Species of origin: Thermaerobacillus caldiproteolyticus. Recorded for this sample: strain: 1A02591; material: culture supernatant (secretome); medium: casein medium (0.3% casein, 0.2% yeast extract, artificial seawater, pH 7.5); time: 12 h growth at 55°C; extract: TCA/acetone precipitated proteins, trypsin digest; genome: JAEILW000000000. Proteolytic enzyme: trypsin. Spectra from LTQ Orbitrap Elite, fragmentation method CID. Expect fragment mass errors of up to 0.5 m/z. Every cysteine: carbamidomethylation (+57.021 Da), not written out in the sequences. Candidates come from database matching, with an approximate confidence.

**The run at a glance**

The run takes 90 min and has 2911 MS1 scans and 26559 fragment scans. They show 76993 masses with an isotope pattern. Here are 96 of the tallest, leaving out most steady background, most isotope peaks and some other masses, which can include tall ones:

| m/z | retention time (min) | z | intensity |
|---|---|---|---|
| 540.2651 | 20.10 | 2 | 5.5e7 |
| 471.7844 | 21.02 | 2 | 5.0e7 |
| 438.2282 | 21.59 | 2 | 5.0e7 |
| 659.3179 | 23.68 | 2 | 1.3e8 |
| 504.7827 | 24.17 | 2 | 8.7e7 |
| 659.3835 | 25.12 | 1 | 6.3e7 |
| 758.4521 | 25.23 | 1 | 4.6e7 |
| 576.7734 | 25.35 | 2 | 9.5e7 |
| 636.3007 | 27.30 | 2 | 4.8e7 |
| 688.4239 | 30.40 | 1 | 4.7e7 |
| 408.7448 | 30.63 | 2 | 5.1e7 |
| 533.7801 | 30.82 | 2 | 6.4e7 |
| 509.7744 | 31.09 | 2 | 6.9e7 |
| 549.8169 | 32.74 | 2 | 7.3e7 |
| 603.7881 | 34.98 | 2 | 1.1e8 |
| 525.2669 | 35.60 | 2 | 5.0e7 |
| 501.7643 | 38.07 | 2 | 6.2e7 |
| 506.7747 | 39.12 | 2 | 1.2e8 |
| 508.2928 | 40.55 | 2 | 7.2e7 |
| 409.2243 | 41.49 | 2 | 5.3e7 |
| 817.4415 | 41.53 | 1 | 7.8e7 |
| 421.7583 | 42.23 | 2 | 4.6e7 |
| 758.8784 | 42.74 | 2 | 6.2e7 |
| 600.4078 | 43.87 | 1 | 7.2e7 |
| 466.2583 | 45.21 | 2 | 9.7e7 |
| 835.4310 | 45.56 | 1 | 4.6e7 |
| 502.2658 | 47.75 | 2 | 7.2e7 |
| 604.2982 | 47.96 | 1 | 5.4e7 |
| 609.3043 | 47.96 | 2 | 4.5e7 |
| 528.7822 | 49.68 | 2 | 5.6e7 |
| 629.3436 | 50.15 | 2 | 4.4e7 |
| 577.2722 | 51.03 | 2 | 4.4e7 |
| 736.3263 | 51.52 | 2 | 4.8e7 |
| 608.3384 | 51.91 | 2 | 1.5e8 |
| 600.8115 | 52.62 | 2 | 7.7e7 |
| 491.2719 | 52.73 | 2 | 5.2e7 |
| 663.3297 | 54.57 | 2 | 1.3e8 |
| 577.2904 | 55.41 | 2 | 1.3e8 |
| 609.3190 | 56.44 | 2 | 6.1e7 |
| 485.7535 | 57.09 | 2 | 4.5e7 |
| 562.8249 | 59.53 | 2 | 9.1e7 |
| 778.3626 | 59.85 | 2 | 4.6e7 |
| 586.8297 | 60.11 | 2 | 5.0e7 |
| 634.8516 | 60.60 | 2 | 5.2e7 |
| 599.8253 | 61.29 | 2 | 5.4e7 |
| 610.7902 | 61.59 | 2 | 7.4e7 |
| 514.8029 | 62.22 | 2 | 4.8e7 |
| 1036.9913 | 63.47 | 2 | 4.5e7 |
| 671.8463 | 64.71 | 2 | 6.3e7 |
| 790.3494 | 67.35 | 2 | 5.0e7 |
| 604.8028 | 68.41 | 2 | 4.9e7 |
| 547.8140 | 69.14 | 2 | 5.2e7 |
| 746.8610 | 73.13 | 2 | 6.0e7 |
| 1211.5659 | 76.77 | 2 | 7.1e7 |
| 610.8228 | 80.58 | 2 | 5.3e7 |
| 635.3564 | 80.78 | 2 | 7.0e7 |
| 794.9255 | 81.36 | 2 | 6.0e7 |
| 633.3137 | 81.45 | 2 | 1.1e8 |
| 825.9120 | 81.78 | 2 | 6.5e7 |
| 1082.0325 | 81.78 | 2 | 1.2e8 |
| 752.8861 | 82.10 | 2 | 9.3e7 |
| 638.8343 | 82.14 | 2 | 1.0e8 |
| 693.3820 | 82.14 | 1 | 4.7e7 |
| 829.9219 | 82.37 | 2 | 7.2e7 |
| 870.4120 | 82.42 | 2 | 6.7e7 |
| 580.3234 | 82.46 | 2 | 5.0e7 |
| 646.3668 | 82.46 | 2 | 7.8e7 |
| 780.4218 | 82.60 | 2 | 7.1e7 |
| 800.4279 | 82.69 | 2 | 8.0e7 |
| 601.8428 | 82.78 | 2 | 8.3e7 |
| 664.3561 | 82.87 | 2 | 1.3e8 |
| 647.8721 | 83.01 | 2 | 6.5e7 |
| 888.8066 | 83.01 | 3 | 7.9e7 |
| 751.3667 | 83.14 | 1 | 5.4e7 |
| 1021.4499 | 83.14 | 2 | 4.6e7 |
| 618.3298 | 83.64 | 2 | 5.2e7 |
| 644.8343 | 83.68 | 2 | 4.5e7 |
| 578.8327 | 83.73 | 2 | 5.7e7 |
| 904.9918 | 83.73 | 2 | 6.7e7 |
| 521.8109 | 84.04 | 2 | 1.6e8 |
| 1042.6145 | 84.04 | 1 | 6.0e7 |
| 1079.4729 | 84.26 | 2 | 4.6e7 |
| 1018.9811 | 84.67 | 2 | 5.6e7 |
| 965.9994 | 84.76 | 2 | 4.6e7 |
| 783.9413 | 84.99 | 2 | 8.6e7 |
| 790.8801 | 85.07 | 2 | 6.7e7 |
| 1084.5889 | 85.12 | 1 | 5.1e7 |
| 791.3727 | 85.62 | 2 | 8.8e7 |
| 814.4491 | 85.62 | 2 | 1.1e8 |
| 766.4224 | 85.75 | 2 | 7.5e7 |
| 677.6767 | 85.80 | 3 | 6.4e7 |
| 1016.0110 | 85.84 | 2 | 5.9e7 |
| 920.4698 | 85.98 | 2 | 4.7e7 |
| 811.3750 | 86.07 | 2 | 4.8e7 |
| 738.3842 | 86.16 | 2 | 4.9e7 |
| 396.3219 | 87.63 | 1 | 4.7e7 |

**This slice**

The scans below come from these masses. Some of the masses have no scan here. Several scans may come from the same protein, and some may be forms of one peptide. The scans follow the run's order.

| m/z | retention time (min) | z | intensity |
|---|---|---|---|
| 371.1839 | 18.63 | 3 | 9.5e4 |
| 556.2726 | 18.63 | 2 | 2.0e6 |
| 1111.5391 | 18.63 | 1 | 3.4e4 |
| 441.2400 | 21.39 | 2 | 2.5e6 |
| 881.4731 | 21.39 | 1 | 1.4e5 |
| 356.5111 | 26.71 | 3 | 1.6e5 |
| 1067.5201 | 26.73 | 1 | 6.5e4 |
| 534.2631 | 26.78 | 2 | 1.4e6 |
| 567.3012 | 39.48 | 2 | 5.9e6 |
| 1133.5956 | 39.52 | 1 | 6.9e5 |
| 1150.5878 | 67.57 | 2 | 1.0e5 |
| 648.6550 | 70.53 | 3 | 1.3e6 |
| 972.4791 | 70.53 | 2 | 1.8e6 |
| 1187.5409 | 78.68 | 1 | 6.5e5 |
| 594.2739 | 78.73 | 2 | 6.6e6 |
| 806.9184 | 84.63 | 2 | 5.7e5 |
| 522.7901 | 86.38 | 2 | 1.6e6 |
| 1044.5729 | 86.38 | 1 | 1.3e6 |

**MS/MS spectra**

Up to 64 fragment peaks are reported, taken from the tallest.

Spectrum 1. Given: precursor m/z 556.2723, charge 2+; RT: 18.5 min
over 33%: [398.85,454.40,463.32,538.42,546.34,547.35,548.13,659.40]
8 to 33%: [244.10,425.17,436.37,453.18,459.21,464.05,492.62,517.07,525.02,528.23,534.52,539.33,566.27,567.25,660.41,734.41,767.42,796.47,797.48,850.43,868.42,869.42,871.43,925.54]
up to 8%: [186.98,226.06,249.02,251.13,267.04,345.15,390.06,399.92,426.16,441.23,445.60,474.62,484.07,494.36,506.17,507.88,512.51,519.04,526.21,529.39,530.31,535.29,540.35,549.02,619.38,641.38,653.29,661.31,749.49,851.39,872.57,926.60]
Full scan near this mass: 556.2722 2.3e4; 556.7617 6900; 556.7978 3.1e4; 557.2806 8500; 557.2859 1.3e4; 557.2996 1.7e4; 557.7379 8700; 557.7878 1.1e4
First choice: GEEHLSNTPK - high, 99%
Explained peaks: 244.10 y_2, 345.15 y_3, 459.21 y_4, 546.34 y_5, 659.40 y_6, 796.47 y_7, 398.85 y_7 2+, 925.54 y_8, 463.32 y_8 2+, 186.98 b_2, 453.18 b_4, 566.27 b_5, 653.29 b_6, 767.42 b_7, 868.42 b_8, 441.23 y_4-H2O, 641.38 y_6-H2O, 454.40 y_8-H2O 2+, 749.49 b_7-H2O, 850.43 b_8-H2O, 425.17 a_4, 528.23 y_5-H2O or y_9 2+, 547.35 parent-H2O 2+, 567.25 b_5 isotope, 660.41 y_6 isotope, 797.48 y_7 isotope, 869.42 b_8 isotope, 926.60 y_8 isotope

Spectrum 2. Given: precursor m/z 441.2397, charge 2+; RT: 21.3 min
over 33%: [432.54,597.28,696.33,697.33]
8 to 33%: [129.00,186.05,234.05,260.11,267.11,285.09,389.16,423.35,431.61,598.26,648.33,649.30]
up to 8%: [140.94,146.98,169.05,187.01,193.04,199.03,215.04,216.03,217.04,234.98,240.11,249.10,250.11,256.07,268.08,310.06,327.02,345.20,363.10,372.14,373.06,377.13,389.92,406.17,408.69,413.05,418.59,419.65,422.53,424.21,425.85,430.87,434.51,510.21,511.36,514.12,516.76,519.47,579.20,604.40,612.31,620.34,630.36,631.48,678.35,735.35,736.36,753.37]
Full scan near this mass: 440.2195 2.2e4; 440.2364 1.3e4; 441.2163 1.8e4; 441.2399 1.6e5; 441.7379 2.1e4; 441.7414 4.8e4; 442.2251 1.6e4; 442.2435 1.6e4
First choice: GKVSFESK - high, 99%
Explained peaks: 234.05 y_2, 363.10 y_3, 510.21 y_4, 597.28 y_5, 696.33 y_6, 186.05 b_2, 285.09 b_3, 372.14 b_4, 260.11 b_5 2+, 648.33 b_6, 735.35 b_7, 129.00 y_1-H2O, 579.20 y_5-H2O, 678.35 y_6-H2O, 169.05 b_2-NH3, 267.11 b_3-H2O, 630.36 b_6-H2O, 620.34 a_6, 432.54 parent-H2O 2+, 373.06 b_4 isotope, 511.36 y_4 isotope, 598.26 y_5 isotope, 649.30 b_6 isotope, 697.33 y_6 isotope, 736.36 b_7 isotope

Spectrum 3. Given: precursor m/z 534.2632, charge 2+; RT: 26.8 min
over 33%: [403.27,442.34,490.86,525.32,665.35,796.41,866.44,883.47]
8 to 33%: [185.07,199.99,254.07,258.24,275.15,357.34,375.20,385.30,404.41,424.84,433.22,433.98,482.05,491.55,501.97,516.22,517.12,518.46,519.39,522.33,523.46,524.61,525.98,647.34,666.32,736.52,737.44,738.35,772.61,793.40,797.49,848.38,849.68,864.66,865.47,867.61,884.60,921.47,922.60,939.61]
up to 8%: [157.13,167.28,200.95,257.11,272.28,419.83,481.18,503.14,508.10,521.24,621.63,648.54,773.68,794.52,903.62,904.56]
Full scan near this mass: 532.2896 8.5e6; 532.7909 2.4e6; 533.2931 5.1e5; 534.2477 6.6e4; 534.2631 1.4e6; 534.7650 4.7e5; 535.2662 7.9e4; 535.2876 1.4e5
First choice: SPSMFDKQK - high, 99%
Explained peaks: 275.15 y_2, 403.27 y_3, 518.46 y_4, 665.35 y_5, 796.41 y_6, 883.47 y_7, 442.34 y_7 2+, 490.86 y_8 2+, 185.07 b_2, 272.28 b_3, 793.40 b_7, 921.47 b_8, 257.11 y_2-H2O, 385.30 y_3-H2O, 865.47 y_7-H2O, 866.44 y_7-NH3, 254.07 b_3-H2O, 904.56 b_8-NH3, 157.13 a_2, 375.20 a_4, 647.34 y_5-H2O or b_6-H2O, 525.32 parent-H2O 2+, 404.41 y_3 isotope, 666.32 y_5 isotope, 794.52 b_7 isotope, 797.49 y_6 isotope, 867.61 y_7-NH3 isotope, 884.60 y_7 isotope, 922.60 b_8 isotope

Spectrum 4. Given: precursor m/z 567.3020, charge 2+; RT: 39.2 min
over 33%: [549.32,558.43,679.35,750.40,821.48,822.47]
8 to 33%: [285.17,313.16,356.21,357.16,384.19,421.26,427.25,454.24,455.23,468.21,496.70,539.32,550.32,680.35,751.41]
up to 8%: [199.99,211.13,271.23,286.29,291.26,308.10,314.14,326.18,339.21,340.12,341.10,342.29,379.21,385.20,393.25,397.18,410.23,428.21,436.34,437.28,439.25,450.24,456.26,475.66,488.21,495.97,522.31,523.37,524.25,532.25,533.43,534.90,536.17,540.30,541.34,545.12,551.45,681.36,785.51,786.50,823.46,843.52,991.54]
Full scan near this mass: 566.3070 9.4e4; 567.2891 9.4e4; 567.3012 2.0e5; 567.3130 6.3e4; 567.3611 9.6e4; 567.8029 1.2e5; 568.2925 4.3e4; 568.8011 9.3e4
First choice: AAGIAAPQYSGK - high, 99%
Explained peaks: 291.26 y_3, 454.24 y_4, 679.35 y_6, 340.12 y_6 2+, 750.40 y_7, 821.48 y_8, 468.21 y_9 2+, 991.54 y_10, 496.70 y_10 2+, 313.16 b_4, 384.19 b_5, 455.23 b_6, 843.52 b_9, 285.17 a_4, 356.21 a_5, 427.25 a_6, 558.43 parent-H2O 2+, 385.20 b_5 isotope, 456.26 b_6 isotope, 751.41 y_7 isotope, 822.47 y_8 isotope

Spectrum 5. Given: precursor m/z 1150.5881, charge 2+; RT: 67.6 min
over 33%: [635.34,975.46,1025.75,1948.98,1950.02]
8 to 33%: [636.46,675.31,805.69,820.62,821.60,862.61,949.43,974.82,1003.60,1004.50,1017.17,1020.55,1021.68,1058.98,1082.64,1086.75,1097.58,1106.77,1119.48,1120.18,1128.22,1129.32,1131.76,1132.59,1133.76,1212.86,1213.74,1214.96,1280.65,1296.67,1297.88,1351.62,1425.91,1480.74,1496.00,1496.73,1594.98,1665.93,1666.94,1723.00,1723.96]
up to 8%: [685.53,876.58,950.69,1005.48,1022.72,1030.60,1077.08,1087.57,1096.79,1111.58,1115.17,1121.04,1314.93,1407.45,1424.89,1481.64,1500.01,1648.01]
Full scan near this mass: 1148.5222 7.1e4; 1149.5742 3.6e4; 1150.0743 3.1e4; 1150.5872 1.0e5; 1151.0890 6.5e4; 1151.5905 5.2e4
First choice: HLTPEQVAQFEAEGKPYTVR - high, 99%
Explained peaks: 635.34 y_5, 820.62 y_7, 949.43 y_8, 1020.55 y_9, 1296.67 y_11, 1424.89 y_12, 1594.98 y_14, 1723.00 y_15, 1948.98 y_17, 975.46 y_17 2+, 1025.75 y_18 2+, 876.58 b_8, 1004.50 b_9, 1280.65 b_11, 1351.62 b_12, 1480.74 b_13, 1665.93 b_15, 1003.60 y_9-NH3, 1132.59 y_10-NH3, 1648.01 b_15-H2O, 636.46 y_5 isotope, 821.60 y_7 isotope, 1005.48 b_9 isotope, 1021.68 y_9 isotope, 1133.76 y_10-NH3 isotope, 1481.64 b_13 isotope, 1666.94 b_15 isotope, 1723.96 y_15 isotope, 1950.02 y_17 isotope

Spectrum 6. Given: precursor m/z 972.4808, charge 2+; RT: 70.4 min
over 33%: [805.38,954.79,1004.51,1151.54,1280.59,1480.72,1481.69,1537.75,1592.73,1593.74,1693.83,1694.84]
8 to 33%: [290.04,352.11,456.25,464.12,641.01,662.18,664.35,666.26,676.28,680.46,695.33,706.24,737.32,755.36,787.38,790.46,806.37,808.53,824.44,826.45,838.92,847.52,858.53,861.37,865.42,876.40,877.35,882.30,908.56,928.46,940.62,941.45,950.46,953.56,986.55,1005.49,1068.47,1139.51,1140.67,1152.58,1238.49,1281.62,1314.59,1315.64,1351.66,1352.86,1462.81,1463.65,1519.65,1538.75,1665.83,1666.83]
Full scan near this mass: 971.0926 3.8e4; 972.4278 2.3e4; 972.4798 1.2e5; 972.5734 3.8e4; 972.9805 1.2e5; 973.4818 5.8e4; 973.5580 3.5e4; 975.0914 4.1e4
Compared with scan 5, this peptide measures about 356.21 Da lighter. Recurring here: scan 5's b_8, b_9, b_11, b_12, b_13 and b_15. Moved by the same mass: scan 5's y_7 to 464.12 (y_4 here), y_9 to 664.35 (y_6 here), y_12 to 1068.47 (y_9 here), y_14 to 1238.49 (y_11 here), y_17 to 1592.73 (y_14 here).
First choice: HLTPEQVAQFEAEGKPY - high, 99%
Explained peaks: 464.12 y_4, 664.35 y_6, 1068.47 y_9, 1139.51 y_10, 1238.49 y_11, 1592.73 y_14, 1693.83 y_15, 847.52 y_15 2+, 352.11 b_3, 706.24 b_6, 805.38 b_7, 876.40 b_8, 1004.51 b_9, 1151.54 b_10, 1280.59 b_11, 641.01 b_11 2+, 1351.66 b_12, 676.28 b_12 2+, 1480.72 b_13, 1537.75 b_14, 1665.83 b_15, 787.38 b_7-H2O, 986.55 b_9-H2O, 1519.65 b_14-H2O, 806.37 b_7 isotope, 877.35 b_8 isotope, 1005.49 b_9 isotope, 1140.67 y_10 isotope, 1152.58 b_10 isotope, 1281.62 b_11 isotope, 1481.69 b_13 isotope, 1538.75 b_14 isotope, 1593.74 y_14 isotope, 1666.83 b_15 isotope, 1694.84 y_15 isotope

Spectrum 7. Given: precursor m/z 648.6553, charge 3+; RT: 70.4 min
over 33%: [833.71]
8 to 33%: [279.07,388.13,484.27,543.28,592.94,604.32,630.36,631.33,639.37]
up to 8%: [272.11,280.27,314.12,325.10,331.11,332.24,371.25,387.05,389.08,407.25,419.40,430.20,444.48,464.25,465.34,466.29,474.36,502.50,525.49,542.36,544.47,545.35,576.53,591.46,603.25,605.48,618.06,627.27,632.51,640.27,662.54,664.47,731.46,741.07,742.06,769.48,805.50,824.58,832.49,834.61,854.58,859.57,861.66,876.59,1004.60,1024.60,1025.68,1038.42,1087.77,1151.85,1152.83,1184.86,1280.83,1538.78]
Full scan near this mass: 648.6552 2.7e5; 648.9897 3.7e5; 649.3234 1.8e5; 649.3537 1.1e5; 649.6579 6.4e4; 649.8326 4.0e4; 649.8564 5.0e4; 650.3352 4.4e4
Same neutral mass as scan 6, at another charge and at about the same time. Recurring here: that scan's b_7, b_8, b_9, y_4 and y_6.
First choice: HLTPEQVAQFEAEGKPY - high, 99%
Explained peaks: 279.07 y_2, 407.25 y_3, 464.25 y_4, 664.47 y_6, 805.50 b_7, 876.59 b_8, 1004.60 b_9, 576.53 b_10 2+, 741.07 b_13 2+, 769.48 b_14 2+, 833.71 b_15 2+

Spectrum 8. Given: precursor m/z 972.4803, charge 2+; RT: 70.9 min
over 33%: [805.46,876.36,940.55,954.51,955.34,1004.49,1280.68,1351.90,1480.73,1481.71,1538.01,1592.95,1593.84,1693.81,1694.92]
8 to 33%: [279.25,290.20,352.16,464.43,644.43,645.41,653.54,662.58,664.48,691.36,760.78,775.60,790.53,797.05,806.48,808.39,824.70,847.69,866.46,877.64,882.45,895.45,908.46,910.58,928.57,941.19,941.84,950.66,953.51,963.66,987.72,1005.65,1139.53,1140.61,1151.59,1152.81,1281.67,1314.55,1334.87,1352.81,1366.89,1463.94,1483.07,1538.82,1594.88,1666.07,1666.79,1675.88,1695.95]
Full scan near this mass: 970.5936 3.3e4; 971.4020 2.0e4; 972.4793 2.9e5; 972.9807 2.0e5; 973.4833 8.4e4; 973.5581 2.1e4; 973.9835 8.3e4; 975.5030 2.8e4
Same precursor as scan 6 and at about the same time. The peaks in common include that scan's b_13, b_15, y_4, y_6, y_10, y_14, y_15 and y_15 2+.
First choice: HLTPEQVAQFEAEGKPY - high, 99%
Explained peaks: 279.25 y_2, 464.43 y_4, 664.48 y_6, 940.55 y_8, 1139.53 y_10, 1366.89 y_12, 1592.95 y_14, 797.05 y_14 2+, 1693.81 y_15, 847.69 y_15 2+, 352.16 b_3, 805.46 b_7, 876.36 b_8, 1004.49 b_9, 1151.59 b_10, 1280.68 b_11, 1351.90 b_12, 1480.73 b_13, 1666.07 b_15, 1675.88 y_15-H2O, 963.66 parent-H2O 2+, 806.48 b_7 isotope, 1005.65 b_9 isotope, 1140.61 y_10 isotope, 1281.67 b_11 isotope, 1352.81 b_12 isotope, 1481.71 b_13 isotope, 1593.84 y_14 isotope, 1694.92 y_15 isotope

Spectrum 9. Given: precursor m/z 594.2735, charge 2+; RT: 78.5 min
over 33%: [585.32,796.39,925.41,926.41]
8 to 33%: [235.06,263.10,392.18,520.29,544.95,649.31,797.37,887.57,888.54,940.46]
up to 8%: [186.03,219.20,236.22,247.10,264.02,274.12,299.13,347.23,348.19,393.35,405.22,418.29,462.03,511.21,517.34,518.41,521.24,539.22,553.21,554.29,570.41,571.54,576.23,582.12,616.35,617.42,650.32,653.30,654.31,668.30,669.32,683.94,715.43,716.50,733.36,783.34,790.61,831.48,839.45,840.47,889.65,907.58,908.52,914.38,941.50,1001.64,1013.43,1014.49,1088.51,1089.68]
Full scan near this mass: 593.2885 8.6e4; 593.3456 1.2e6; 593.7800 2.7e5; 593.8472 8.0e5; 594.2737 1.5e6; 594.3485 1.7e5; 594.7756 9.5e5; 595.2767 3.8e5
First choice: VYEFEDMVR - high, 99%
Explained peaks: 274.12 y_2, 405.22 y_3, 520.29 y_4, 649.31 y_5, 796.39 y_6, 925.41 y_7, 1088.51 y_8, 544.95 y_8 2+, 263.10 b_2, 392.18 b_3, 539.22 b_4, 668.30 b_5, 783.34 b_6, 914.38 b_7, 1013.43 b_8, 235.06 a_2, 585.32 parent-H2O 2+, 393.35 b_3 isotope, 669.32 b_5 isotope, 797.37 y_6 isotope, 926.41 y_7 isotope, 1014.49 b_8 isotope, 1089.68 y_8 isotope

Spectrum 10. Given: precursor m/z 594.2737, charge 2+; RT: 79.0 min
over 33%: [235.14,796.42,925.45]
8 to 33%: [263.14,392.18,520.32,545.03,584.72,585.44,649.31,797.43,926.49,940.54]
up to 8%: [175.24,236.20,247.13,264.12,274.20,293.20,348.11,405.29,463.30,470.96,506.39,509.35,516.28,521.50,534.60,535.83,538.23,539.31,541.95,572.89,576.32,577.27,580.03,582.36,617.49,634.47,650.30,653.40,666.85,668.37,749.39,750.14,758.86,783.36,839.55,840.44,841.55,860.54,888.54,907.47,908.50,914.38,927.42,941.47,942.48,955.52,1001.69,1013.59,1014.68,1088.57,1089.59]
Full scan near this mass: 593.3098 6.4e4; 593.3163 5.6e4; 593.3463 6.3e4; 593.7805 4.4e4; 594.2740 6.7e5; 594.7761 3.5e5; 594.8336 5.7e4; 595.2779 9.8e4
Same precursor as scan 9. Recurring here: that scan's y_2, y_3, y_4, y_5, y_6, y_7, y_8 and y_8 2+.
First choice: VYEFEDMVR - high, 99%
Explained peaks: 175.24 y_1, 274.20 y_2, 405.29 y_3, 520.32 y_4, 649.31 y_5, 796.42 y_6, 925.45 y_7, 1088.57 y_8, 545.03 y_8 2+, 263.14 b_2, 392.18 b_3, 539.31 b_4, 668.37 b_5, 783.36 b_6, 914.38 b_7, 1013.59 b_8, 907.47 y_7-H2O, 235.14 a_2, 585.44 parent-H2O 2+, 521.50 y_4 isotope, 797.43 y_6 isotope, 926.49 y_7 isotope, 1014.68 b_8 isotope, 1089.59 y_8 isotope

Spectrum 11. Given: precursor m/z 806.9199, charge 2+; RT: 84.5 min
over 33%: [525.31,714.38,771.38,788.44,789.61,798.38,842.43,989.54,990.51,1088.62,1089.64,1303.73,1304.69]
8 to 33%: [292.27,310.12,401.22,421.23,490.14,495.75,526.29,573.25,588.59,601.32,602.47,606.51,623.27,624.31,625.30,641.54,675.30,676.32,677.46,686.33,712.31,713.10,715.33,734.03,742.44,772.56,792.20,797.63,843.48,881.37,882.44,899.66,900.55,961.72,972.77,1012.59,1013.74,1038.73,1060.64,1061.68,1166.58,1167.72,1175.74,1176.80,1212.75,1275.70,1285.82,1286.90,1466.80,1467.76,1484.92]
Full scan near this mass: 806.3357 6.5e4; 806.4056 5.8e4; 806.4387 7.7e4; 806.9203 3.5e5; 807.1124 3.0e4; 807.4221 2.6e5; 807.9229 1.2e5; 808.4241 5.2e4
First choice: RDESIIQFVSQYK - high, 99%
Explained peaks: 310.12 y_2, 525.31 y_4, 624.31 y_5, 771.38 y_6, 1012.59 y_8, 1212.75 y_10, 401.22 b_3, 601.32 b_5, 714.38 b_6, 842.43 b_7, 989.54 b_8, 1088.62 b_9, 1175.74 b_10, 1303.73 b_11, 1466.80 b_12, 734.03 b_12 2+, 292.27 y_2-H2O, 421.23 y_3-NH3, 882.44 y_7-NH3, 573.25 a_5, 1275.70 a_11, 797.63 parent-H2O 2+, 526.29 y_4 isotope, 602.47 b_5 isotope, 625.30 y_5 isotope, 715.33 b_6 isotope, 772.56 y_6 isotope, 843.48 b_7 isotope, 990.51 b_8 isotope, 1013.74 y_8 isotope, 1089.64 b_9 isotope, 1176.80 b_10 isotope, 1304.69 b_11 isotope, 1467.76 b_12 isotope

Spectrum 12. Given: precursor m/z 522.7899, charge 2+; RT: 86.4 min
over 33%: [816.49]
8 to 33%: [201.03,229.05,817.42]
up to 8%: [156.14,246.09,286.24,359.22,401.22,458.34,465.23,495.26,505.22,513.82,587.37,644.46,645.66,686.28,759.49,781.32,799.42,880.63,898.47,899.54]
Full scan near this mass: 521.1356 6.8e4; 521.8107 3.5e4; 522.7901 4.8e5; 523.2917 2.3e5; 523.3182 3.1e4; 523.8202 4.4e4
First choice: DIGDWVIVK - high, 99%
Explained peaks: 246.09 y_2, 359.22 y_3, 458.34 y_4, 644.46 y_5, 759.49 y_6, 816.49 y_7, 229.05 b_2, 401.22 b_4, 686.28 b_6, 898.47 b_8, 880.63 b_8-H2O, 201.03 a_2, 513.82 parent-H2O 2+, 645.66 y_5 isotope, 817.42 y_7 isotope, 899.54 b_8 isotope

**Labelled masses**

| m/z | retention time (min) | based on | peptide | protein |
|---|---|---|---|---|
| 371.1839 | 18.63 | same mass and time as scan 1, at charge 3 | GEEHLSNTPK | gltX |
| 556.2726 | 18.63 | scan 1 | GEEHLSNTPK | gltX |
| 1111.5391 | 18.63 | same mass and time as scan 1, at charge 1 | GEEHLSNTPK | gltX |
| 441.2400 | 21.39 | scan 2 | GKVSFESK | gltX |
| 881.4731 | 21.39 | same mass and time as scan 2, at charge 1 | GKVSFESK | gltX |
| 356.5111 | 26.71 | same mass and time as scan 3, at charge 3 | SPSMFDKQK | gltX |
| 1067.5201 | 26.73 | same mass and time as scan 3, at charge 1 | SPSMFDKQK | gltX |
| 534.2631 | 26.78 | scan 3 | SPSMFDKQK | gltX |
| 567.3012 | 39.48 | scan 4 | AAGIAAPQYSGK | gltX |
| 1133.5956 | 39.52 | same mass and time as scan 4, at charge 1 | AAGIAAPQYSGK | gltX |
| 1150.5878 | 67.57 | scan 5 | HLTPEQVAQFEAEGKPYTVR | gltX |
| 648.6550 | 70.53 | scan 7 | HLTPEQVAQFEAEGKPY | gltX |
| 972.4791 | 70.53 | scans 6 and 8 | HLTPEQVAQFEAEGKPY | gltX |
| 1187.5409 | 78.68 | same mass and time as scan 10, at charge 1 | VYEFEDMVR | gltX |
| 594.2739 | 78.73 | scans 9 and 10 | VYEFEDMVR | gltX |
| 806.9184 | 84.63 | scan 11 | RDESIIQFVSQYK | gltX |
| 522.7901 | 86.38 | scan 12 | DIGDWVIVK | gltX |
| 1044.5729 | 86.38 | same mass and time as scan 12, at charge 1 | DIGDWVIVK | gltX |

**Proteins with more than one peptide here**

- Scans 1, 2, 3, 4, 5, 6, 7, 8, 9, 10, 11 and 12: 9 peptides of Glutamate--tRNA ligase (gltX, A0A7V9Z9Y7, Thermaerobacillus caldiproteolyticus). These scans cover residues 124-135, 138-157, 165-190, 216-225, 257-269 and 313-321 of its 486 residues.